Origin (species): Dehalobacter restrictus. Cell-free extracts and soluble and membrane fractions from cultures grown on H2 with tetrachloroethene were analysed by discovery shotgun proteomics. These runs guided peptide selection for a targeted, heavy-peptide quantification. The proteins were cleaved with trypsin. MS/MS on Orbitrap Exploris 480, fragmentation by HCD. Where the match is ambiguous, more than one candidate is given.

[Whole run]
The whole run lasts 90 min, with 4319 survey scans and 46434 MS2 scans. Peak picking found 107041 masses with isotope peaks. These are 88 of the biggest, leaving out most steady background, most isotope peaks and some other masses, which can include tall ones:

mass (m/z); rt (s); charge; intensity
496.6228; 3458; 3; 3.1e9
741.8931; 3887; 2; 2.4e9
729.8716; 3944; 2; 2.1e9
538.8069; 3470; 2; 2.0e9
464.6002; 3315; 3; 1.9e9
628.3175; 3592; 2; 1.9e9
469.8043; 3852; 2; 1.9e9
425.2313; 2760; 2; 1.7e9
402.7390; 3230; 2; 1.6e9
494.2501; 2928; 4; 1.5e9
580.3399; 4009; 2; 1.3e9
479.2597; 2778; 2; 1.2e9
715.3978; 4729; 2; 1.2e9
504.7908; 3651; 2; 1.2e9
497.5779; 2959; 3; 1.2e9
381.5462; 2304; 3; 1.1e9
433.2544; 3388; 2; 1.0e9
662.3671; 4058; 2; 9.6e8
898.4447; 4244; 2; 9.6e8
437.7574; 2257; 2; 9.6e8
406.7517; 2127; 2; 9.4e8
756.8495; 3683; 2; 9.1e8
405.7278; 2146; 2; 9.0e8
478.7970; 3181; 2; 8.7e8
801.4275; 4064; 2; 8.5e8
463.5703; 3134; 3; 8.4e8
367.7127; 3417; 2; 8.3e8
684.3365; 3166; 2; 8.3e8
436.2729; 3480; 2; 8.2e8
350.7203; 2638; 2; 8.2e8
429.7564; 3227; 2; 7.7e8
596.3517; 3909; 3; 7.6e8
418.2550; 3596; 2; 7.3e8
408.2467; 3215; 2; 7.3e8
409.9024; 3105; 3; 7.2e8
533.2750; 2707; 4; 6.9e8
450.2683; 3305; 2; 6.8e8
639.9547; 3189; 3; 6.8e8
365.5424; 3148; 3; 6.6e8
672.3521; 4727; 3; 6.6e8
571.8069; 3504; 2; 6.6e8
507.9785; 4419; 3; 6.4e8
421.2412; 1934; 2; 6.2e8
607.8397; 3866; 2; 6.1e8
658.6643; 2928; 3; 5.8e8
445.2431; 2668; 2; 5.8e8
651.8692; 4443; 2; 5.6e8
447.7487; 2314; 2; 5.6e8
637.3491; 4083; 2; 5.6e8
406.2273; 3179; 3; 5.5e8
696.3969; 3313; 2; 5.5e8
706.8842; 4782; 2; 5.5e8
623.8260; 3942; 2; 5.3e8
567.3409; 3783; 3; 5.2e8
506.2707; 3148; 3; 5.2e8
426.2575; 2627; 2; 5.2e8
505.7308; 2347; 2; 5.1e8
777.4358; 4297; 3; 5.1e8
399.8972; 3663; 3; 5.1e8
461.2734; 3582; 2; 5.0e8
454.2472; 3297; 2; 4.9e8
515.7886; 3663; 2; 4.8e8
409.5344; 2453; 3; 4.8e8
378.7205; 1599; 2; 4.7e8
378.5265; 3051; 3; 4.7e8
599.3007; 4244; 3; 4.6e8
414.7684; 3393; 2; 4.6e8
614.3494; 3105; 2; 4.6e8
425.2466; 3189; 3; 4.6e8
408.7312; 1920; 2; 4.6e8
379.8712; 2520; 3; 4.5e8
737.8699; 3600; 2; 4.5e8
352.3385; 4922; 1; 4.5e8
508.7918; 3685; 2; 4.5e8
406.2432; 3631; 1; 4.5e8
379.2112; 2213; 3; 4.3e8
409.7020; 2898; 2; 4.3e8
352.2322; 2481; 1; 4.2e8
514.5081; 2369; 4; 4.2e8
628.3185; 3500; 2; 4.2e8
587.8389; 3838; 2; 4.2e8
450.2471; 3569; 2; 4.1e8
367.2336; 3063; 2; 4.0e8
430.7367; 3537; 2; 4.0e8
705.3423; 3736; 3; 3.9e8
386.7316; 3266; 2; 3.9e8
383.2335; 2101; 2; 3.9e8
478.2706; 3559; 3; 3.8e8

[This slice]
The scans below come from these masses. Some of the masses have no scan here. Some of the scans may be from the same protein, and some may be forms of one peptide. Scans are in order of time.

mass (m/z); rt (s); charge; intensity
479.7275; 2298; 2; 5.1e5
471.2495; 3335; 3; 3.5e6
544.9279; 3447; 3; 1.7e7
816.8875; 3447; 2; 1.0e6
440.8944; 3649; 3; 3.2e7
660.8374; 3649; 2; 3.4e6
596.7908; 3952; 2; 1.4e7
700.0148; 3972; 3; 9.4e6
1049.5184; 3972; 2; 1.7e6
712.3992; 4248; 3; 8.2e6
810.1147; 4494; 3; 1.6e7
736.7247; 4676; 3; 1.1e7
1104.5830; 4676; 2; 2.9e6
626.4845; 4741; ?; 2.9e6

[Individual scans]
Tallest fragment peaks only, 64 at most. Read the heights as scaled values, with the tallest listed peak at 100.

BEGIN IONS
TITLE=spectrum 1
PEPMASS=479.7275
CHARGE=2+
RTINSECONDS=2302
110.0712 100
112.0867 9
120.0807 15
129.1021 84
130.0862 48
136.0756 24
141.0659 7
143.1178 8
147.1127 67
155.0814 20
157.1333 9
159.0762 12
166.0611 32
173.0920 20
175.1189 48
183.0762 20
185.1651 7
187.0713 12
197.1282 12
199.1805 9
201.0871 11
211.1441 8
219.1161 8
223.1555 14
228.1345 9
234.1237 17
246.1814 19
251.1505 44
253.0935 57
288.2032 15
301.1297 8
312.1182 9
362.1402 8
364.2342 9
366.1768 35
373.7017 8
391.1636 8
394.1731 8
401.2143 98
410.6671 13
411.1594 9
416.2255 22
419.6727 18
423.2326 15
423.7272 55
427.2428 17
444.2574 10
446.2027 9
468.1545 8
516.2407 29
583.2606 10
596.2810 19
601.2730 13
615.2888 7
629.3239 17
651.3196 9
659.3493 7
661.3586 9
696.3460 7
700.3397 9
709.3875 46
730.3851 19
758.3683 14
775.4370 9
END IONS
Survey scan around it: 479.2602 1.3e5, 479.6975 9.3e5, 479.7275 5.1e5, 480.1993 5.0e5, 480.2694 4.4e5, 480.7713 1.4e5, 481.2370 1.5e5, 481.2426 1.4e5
Potential peptides:
1) EAEIDPER [very high, 99%]
Ions assigned: {"112.0867": "immonium R-NH3", "173.0920": "a2", "175.1189": "y1", "183.0762": "b2-H2O", "201.0871": "b2", "312.1182": "b3-H2O", "401.2143": "y3", "516.2407": "y4", "629.3239": "y5", "758.3683": "y6"}

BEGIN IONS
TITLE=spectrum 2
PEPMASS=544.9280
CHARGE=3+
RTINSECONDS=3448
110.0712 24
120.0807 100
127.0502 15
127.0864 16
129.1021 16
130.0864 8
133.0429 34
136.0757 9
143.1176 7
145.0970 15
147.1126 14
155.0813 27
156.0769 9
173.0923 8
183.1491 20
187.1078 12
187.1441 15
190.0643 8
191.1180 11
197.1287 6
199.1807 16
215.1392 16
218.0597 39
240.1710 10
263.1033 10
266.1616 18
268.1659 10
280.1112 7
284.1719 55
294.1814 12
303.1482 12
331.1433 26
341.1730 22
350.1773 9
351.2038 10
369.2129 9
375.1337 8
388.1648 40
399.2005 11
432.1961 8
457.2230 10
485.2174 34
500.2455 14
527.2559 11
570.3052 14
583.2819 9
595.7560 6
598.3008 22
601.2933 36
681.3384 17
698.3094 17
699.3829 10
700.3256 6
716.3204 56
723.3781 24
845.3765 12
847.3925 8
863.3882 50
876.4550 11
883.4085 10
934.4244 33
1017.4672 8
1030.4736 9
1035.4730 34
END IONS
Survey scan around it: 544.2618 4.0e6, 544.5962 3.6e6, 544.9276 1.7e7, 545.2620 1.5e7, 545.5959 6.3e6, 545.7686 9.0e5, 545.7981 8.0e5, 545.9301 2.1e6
Potential peptides:
1) C(+57.02)GIGPITAFDTTDHK [very high, 99%]
Ions assigned: {"110.0712": "immonium H", "120.0807": "immonium F", "127.0864": "internal GP-CO", "129.1021": "y1-H2O", "130.0864": "y1-NH3", "133.0429": "a1", "145.0970": "internal TA-CO", "147.1126": "y1", "155.0813": "internal GP", "173.0923": "internal TA", "187.1441": "internal IT-CO", "190.0643": "a2", "197.1287": "internal IT-H2O", "215.1392": "internal IT", "218.0597": "b2", "263.1033": "internal FD", "266.1616": "y2-H2O", "268.1659": "internal IGP", "284.1719": "y2", "303.1482": "a3", "331.1433": "b3", "369.2129": "internal GPIT", "388.1648": "b4", "399.2005": "y3", "432.1961": "y7++", "457.2230": "a5", "485.2174": "b5", "500.2455": "y4", "570.3052": "a6", "583.2819": "y5-H2O", "598.3008": "b6", "601.2933": "y5", "681.3384": "b7-H2O", "698.3094": "y6-H2O", "716.3204": "y6", "845.3765": "y7-H2O", "863.3882": "y7", "934.4244": "y8", "1017.4672": "y9-H2O", "1035.4730": "y9"}

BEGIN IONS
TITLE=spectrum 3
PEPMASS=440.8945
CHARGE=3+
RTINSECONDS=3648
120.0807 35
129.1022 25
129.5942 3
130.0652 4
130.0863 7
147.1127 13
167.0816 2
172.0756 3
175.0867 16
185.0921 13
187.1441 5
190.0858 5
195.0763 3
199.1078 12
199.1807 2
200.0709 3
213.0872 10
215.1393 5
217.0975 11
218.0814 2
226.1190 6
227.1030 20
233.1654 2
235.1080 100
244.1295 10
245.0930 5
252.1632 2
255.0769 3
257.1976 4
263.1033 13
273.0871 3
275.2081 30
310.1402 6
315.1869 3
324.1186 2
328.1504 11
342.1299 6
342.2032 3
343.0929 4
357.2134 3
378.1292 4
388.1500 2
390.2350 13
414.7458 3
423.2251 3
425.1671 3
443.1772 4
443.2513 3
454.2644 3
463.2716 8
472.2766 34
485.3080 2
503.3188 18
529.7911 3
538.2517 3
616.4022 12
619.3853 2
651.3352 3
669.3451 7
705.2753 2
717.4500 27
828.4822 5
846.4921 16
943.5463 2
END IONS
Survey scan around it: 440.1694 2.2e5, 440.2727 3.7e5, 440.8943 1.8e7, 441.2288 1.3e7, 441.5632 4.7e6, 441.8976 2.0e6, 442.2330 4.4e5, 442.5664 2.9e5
Potential peptides:
1) DFDPETLLDKK [very high, 99%]
Ions assigned: {"120.0807": "immonium F", "129.1022": "y1-H2O", "129.5942": "y2-NH3++", "130.0863": "y1-NH3", "147.1127": "y1", "185.0921": "internal DP-CO", "187.1441": "internal TL-CO", "199.1078": "internal PE-CO", "213.0872": "internal DP", "215.1393": "internal TL", "227.1030": "internal PE", "235.1080": "a2", "244.1295": "internal DK", "245.0930": "b2-H2O", "252.1632": "y4++", "257.1976": "y2-H2O", "263.1033": "b2", "275.2081": "y2", "310.1402": "internal PET-H2O", "315.1869": "y8+++", "324.1186": "internal DPE-H2O", "328.1504": "internal PET", "342.1299": "internal DPE", "342.2032": "internal LLD", "357.2134": "internal LDK", "378.1292": "b3", "390.2350": "y3", "414.7458": "y7-H2O++", "443.1772": "internal DPET", "443.2513": "internal TLLD", "463.2716": "y8-H2O++", "472.2766": "y8++", "485.3080": "y4-H2O", "503.3188": "y4", "529.7911": "y9++", "616.4022": "y5", "669.3451": "internal PETLLD", "705.2753": "b6", "717.4500": "y6", "828.4822": "y7-H2O", "846.4921": "y7", "943.5463": "y8"}

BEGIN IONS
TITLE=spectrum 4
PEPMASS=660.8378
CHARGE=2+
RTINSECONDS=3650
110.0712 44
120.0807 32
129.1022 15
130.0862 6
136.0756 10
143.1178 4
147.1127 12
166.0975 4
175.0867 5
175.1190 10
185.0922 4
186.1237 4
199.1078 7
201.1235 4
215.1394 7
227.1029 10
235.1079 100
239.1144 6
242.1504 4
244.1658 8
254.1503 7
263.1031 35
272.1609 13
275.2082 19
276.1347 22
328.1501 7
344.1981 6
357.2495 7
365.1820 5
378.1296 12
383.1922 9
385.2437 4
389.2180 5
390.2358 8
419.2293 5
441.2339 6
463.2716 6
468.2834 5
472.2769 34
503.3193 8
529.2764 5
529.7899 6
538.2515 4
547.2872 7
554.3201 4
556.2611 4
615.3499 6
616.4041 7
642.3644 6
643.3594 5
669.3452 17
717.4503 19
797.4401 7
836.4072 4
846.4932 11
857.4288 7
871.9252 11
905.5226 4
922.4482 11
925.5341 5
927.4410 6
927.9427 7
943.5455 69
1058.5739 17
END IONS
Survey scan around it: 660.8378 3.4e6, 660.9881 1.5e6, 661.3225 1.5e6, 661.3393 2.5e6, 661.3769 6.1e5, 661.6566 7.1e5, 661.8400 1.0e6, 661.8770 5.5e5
The same neutral mass as scan 3, in a different charge state and at about the same time. Shared peaks include scan 3's y3, y4, y5, y6, y7, y8, y8++ and y9++.
Potential peptides:
1) DFDPETLLDKK [very high, 99%]
Ions assigned: {"120.0807": "immonium F", "129.1022": "y1-H2O", "130.0862": "y1-NH3", "147.1127": "y1", "199.1078": "internal PE-CO", "215.1394": "internal TL", "227.1029": "internal PE", "235.1079": "a2", "263.1031": "b2", "275.2082": "y2", "328.1501": "internal PET", "378.1296": "b3", "390.2358": "y3", "441.2339": "internal PETL", "463.2716": "y8-H2O++", "472.2769": "y8++", "503.3193": "y4", "529.7899": "y9++", "554.3201": "internal PETLL", "616.4041": "y5", "669.3452": "internal PETLLD", "717.4503": "y6", "846.4932": "y7", "925.5341": "y8-H2O", "943.5455": "y8", "1058.5739": "y9"}

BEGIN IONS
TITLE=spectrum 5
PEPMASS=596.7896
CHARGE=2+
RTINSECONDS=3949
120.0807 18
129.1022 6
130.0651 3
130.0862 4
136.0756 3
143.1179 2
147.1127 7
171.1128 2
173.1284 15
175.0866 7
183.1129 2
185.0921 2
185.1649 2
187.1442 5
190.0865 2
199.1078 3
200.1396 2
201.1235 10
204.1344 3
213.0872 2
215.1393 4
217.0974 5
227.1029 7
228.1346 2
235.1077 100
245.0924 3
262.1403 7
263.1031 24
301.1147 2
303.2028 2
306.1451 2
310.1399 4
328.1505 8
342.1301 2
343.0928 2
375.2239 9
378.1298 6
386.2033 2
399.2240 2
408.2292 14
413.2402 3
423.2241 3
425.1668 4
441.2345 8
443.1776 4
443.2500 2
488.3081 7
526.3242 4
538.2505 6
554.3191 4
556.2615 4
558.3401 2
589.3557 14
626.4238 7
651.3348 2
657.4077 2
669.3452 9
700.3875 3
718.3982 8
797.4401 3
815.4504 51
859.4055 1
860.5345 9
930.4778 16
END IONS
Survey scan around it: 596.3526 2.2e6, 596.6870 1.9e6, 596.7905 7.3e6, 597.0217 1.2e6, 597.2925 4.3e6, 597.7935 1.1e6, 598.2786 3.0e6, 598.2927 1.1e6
Against scan 4, the neutral mass is about 128.10 Da lighter. Recurring here: that scan's b2, b3 and y1. Shifted by that mass: that scan's y3 to 262.1403 (y2 here), y4 to 375.2239 (y3 here), y5 to 488.3081 (y4 here), y6 to 589.3557 (y5 here), y7 to 718.3982 (y6 here).
Potential peptides:
1) DFDPETLLDK [very high, 99%]
Ions assigned: {"120.0807": "immonium F", "129.1022": "y1-H2O", "130.0862": "y1-NH3", "147.1127": "y1", "185.0921": "internal DP-CO", "187.1442": "internal TL-CO", "199.1078": "internal PE-CO", "213.0872": "internal DP", "215.1393": "internal TL", "227.1029": "internal PE", "235.1077": "a2", "245.0924": "b2-H2O", "262.1403": "y2", "263.1031": "b2", "310.1399": "internal PET-H2O", "328.1505": "internal PET", "342.1301": "internal DPE", "375.2239": "y3", "378.1298": "b3", "399.2240": "y7-H2O++", "408.2292": "y7++", "441.2345": "internal PETL", "443.1776": "internal DPET", "443.2500": "internal TLLD", "488.3081": "y4", "554.3191": "internal PETLL", "589.3557": "y5", "669.3452": "internal PETLLD", "700.3875": "y6-H2O", "718.3982": "y6", "797.4401": "y7-H2O", "815.4504": "y7", "930.4778": "y8"}

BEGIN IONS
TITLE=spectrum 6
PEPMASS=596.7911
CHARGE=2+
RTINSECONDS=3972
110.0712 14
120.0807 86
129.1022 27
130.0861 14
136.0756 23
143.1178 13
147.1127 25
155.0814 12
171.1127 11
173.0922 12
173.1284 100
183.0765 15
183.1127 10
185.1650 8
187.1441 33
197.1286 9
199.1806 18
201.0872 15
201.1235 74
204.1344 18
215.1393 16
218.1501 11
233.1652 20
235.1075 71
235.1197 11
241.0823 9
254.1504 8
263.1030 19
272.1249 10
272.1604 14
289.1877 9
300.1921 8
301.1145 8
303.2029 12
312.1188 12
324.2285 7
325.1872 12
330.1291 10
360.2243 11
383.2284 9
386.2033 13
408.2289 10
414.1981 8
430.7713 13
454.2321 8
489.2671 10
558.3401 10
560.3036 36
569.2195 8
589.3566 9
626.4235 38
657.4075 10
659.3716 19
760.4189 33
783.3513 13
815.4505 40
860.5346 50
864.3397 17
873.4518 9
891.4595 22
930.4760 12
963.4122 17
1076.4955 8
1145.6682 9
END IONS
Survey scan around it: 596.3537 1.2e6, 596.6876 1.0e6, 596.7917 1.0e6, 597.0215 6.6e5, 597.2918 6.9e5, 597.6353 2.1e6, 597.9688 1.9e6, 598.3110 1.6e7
Same precursor as scan 5 and at about the same time. Shared peaks include scan 5's b2, y1, y5, y7, y7++ and y8.
Potential peptides:
1) DFDPETLLDK [high, 90%]
Ions assigned: {"120.0807": "immonium F", "129.1022": "y1-H2O", "130.0861": "y1-NH3", "147.1127": "y1", "235.1075": "a2", "263.1030": "b2", "408.2289": "y7++", "589.3566": "y5", "815.4505": "y7", "930.4760": "y8"}
Likely co-fragmented peptide: EAEEAGLTVMTVAEAAAK (3+, m/z 597.63): b2 201.0872, y2 218.1501, y3 289.1877, b3 330.1291, y4 360.2243, y5 489.2671, y6 560.3036, y7 659.3716, y8 760.4189, y9 891.4595

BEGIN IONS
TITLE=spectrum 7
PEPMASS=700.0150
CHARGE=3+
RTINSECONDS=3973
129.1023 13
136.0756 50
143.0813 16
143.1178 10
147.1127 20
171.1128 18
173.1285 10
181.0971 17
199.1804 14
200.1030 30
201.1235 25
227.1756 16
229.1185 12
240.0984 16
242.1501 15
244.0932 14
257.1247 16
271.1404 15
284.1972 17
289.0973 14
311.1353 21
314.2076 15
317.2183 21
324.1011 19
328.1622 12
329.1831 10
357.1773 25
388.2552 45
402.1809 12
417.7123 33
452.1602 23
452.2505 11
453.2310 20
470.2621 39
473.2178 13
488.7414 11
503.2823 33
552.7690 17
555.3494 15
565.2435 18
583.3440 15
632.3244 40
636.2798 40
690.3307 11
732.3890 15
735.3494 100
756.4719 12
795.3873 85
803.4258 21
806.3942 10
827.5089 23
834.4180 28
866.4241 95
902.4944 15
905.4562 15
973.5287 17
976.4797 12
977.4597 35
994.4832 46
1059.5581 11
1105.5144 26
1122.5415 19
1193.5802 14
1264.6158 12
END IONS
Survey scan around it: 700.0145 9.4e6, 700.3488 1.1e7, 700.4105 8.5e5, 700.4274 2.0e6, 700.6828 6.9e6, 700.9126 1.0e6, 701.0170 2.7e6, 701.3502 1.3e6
Potential peptides:
1) YC(+57.02)QLAVVAAQQAYEDAGLK [very high, 99%]
Ions assigned: {"129.1023": "y1-H2O", "136.0756": "immonium Y", "143.0813": "internal AA", "143.1178": "internal AV-CO", "147.1127": "y1", "171.1128": "internal AV", "200.1030": "internal AQ", "242.1501": "internal QL", "244.0932": "internal DAG", "257.1247": "internal QQ", "271.1404": "internal AAQ", "284.1972": "internal LAV", "289.0973": "internal C(+57.02)Q", "317.2183": "y3", "324.1011": "b2", "328.1622": "internal AQQ", "357.1773": "internal DAGL", "388.2552": "y4", "402.1809": "internal C(+57.02)QL", "452.1602": "b3", "473.2178": "internal C(+57.02)QLA", "488.7414": "y9-H2O++", "503.2823": "y5", "552.7690": "y10-H2O++", "565.2435": "b4", "632.3244": "y6", "636.2798": "b5", "735.3494": "b6", "795.3873": "y7", "834.4180": "b7", "866.4241": "y8", "905.4562": "b8", "977.4597": "y9-NH3", "994.4832": "y9", "1105.5144": "y10-NH3", "1122.5415": "y10", "1193.5802": "y11", "1264.6158": "y12"}

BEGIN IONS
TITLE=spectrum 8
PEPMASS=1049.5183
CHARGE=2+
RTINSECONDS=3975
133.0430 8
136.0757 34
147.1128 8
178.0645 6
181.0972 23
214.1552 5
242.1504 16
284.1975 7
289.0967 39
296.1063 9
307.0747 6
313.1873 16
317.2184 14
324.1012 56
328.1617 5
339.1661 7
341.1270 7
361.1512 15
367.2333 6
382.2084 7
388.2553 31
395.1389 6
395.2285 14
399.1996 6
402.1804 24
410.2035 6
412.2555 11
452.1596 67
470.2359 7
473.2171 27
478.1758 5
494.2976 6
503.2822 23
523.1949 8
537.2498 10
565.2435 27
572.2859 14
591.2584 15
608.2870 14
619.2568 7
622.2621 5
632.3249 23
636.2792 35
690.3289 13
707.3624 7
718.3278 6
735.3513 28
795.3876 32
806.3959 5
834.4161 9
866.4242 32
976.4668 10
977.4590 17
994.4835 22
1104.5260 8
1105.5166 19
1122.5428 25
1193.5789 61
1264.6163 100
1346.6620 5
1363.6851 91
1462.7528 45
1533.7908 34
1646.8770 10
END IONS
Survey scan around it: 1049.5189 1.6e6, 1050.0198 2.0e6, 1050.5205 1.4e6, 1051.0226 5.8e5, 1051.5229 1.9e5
The same neutral mass as scan 7, at another charge and at about the same time. Shared peaks include scan 7's y5, y6, y7, y8, y9, y10, y11 and y12.
Potential peptides:
1) YC(+57.02)QLAVVAAQQAYEDAGLK [very high, 99%]
Ions assigned: {"133.0430": "immonium C(cam)", "136.0757": "immonium Y", "147.1128": "y1", "214.1552": "internal QL-CO", "242.1504": "internal QL", "284.1975": "internal LAV", "289.0967": "internal C(+57.02)Q", "296.1063": "a2", "313.1873": "internal QLA", "317.2184": "y3", "324.1012": "b2", "328.1617": "internal AQQ", "388.2553": "y4", "399.1996": "internal AAQQ", "402.1804": "internal C(+57.02)QL", "412.2555": "internal QLAV", "452.1596": "b3", "473.2171": "internal C(+57.02)QLA", "503.2822": "y5", "537.2498": "a4", "565.2435": "b4", "608.2870": "a5", "619.2568": "b5-NH3", "632.3249": "y6", "636.2792": "b5", "718.3278": "b6-NH3", "735.3513": "b6", "795.3876": "y7", "834.4161": "b7", "866.4242": "y8", "976.4668": "y9-H2O", "977.4590": "y9-NH3", "994.4835": "y9", "1104.5260": "y10-H2O", "1105.5166": "y10-NH3", "1122.5428": "y10", "1193.5789": "y11", "1264.6163": "y12", "1346.6620": "y13-NH3", "1363.6851": "y13", "1462.7528": "y14", "1533.7908": "y15", "1646.8770": "y16"}

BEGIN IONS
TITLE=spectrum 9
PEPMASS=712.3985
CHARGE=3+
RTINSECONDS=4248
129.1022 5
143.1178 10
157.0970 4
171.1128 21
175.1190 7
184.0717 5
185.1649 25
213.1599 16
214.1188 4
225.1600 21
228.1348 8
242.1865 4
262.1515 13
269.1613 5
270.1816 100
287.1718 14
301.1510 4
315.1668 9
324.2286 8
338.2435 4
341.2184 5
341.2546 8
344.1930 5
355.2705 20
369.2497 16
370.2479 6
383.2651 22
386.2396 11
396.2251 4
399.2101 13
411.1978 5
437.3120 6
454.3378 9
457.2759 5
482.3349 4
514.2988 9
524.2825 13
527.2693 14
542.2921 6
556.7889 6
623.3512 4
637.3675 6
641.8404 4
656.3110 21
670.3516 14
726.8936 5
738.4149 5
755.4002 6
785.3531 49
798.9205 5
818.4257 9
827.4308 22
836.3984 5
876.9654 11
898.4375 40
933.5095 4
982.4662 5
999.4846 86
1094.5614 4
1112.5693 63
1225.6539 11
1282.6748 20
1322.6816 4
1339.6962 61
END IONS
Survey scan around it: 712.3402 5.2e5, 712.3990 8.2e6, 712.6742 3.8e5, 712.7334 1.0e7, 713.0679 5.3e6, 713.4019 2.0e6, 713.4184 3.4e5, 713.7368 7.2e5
Potential peptides:
1) LGVLVGSGIGGLLTIEEQHSR [very high, 99%]
Ions assigned: {"129.1022": "internal GV-CO", "143.1178": "a2", "157.0970": "internal GV", "171.1128": "b2", "175.1190": "y1", "185.1649": "internal VL-CO", "213.1599": "internal VL", "228.1348": "internal GIG", "242.1865": "a3", "262.1515": "y2", "270.1816": "b3", "301.1510": "internal VGSG", "315.1668": "internal GSGI", "341.2184": "internal IGGL", "355.2705": "a4", "369.2497": "internal GVLV", "383.2651": "b4", "399.2101": "y3", "454.3378": "a5", "482.3349": "b5", "527.2693": "y4", "556.7889": "y9++", "641.8404": "y11++", "656.3110": "y5", "670.3516": "y12++", "726.8936": "y13++", "755.4002": "y14++", "785.3531": "y6", "798.9205": "y15++", "818.4257": "y16-H2O++", "827.4308": "y16++", "876.9654": "y17++", "898.4375": "y7", "933.5095": "y18++", "982.4662": "y8-NH3", "999.4846": "y8", "1094.5614": "y9-H2O", "1112.5693": "y9", "1225.6539": "y10", "1282.6748": "y11", "1322.6816": "y12-NH3", "1339.6962": "y12"}

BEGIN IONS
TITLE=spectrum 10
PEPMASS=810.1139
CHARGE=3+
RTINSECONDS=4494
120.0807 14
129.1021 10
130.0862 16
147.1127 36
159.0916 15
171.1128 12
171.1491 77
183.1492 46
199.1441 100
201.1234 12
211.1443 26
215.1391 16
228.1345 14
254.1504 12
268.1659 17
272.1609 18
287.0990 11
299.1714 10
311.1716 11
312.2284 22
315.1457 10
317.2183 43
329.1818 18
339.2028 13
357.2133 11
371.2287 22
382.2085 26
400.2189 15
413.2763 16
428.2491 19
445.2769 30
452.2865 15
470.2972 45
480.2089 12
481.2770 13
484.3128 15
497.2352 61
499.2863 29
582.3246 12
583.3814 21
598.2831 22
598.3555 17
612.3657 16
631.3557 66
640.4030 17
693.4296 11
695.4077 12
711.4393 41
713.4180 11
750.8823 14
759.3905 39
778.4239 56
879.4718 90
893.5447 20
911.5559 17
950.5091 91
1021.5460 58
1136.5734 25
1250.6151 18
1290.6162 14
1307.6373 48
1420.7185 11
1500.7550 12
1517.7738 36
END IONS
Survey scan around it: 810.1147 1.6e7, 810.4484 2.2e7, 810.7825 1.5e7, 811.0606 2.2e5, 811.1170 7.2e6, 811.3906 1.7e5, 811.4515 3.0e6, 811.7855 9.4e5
Potential peptides:
1) VVITGIGAVTPLGNDAATFWQGIK [very high, 99%]
Ions assigned: {"120.0807": "immonium F", "129.1021": "y1-H2O", "130.0862": "y1-NH3", "147.1127": "y1", "159.0916": "immonium W", "171.1128": "internal GI", "171.1491": "a2", "183.1492": "internal PL-CO", "199.1441": "b2", "201.1234": "internal VT", "211.1443": "internal PL", "215.1391": "internal IT", "228.1345": "internal GIG", "254.1504": "internal ITG-H2O", "268.1659": "internal PLG", "272.1609": "internal ITG", "287.0990": "internal GND", "299.1714": "internal QGI", "312.2284": "b3", "315.1457": "internal WQ", "317.2183": "y3", "329.1818": "internal TGIG", "371.2287": "internal VITG", "382.2085": "internal PLGN", "413.2763": "b4", "428.2491": "y4-NH3", "445.2769": "y4", "452.2865": "b5-H2O", "470.2972": "b5", "497.2352": "internal PLGND", "583.3814": "b6", "631.3557": "y5", "640.4030": "b7", "693.4296": "b8-H2O", "711.4393": "b8", "750.8823": "y14-NH3++", "759.3905": "y14++", "778.4239": "y6", "879.4718": "y7", "893.5447": "b10-H2O", "911.5559": "b10", "950.5091": "y8", "1021.5460": "y9", "1136.5734": "y10", "1250.6151": "y11", "1290.6162": "y12-NH3", "1307.6373": "y12", "1420.7185": "y13", "1500.7550": "y14-NH3", "1517.7738": "y14"}

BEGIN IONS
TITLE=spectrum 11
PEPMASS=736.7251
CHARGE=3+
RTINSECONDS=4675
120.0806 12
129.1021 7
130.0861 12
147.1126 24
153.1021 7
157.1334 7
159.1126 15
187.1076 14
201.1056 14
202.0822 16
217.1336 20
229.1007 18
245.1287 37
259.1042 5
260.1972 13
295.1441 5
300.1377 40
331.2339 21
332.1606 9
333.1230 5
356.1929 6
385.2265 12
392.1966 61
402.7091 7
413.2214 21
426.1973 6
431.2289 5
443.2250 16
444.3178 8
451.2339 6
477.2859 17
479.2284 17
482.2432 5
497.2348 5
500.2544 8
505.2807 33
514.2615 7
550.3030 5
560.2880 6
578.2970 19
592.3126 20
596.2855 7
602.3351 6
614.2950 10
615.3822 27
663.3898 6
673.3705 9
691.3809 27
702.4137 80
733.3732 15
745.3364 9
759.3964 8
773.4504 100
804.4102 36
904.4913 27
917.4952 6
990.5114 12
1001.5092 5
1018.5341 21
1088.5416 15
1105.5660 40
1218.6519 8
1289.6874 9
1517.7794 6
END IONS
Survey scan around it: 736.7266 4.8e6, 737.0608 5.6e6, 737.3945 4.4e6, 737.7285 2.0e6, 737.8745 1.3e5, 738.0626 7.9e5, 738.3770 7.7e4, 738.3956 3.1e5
Potential peptides:
1) VSPFFIPMAISNMASGNIAIK [very high, 99%]
Ions assigned: {"120.0806": "immonium F", "129.1021": "y1-H2O", "130.0861": "y1-NH3", "147.1126": "y1", "159.1126": "a2", "187.1076": "b2", "201.1056": "internal PM-CO", "202.0822": "internal SN", "217.1336": "internal PF-CO", "229.1007": "internal PM", "245.1287": "internal PF", "259.1042": "internal SGN", "260.1972": "y2", "295.1441": "internal FF", "300.1377": "internal PMA", "331.2339": "y3", "332.1606": "internal SPF", "333.1230": "internal SNM", "356.1929": "internal GNIA", "392.1966": "internal PFF", "413.2214": "b4-H2O", "431.2289": "b4", "444.3178": "y4", "479.2284": "internal SPFF", "500.2544": "internal PMAIS", "505.2807": "internal PFFI", "550.3030": "a5", "560.2880": "b5-H2O", "578.2970": "b5", "602.3351": "internal PFFIP", "614.2950": "internal PMAISN", "615.3822": "y6", "663.3898": "a6", "673.3705": "b6-H2O", "691.3809": "b6", "702.4137": "y7", "733.3732": "internal PFFIPM", "759.3964": "y15++", "773.4504": "y8", "904.4913": "y9", "990.5114": "b9", "1001.5092": "y10-NH3", "1018.5341": "y10", "1088.5416": "y11-NH3", "1105.5660": "y11", "1218.6519": "y12", "1289.6874": "y13", "1517.7794": "y15"}

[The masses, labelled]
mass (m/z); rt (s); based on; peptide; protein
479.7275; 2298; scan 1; EAEIDPER; fabF
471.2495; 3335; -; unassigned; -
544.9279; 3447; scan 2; C(+57.02)GIGPITAFDTTDHK; fabF
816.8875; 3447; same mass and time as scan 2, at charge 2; C(+57.02)GIGPITAFDTTDHK; fabF
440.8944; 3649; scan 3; DFDPETLLDKK; fabF
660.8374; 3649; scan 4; DFDPETLLDKK; fabF
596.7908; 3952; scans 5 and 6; DFDPETLLDK; fabF
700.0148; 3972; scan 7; YC(+57.02)QLAVVAAQQAYEDAGLK; fabF
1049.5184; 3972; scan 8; YC(+57.02)QLAVVAAQQAYEDAGLK; fabF
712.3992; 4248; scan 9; LGVLVGSGIGGLLTIEEQHSR; fabF
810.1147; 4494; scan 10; VVITGIGAVTPLGNDAATFWQGIK; fabF
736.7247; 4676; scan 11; VSPFFIPMAISNMASGNIAIK; fabF
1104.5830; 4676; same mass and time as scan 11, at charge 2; VSPFFIPMAISNMASGNIAIK; fabF
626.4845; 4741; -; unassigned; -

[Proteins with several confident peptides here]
- Scans 1, 2, 3, 4, 5, 6, 7, 8, 9, 10 and 11: 8 peptides of 3-oxoacyl-[acyl-carrier-protein] synthase 2 (fabF, A0A857DKU7). These scans cover residues 5-28, 32-46, 55-65, 73-120 and 129-149 of its 413 residues.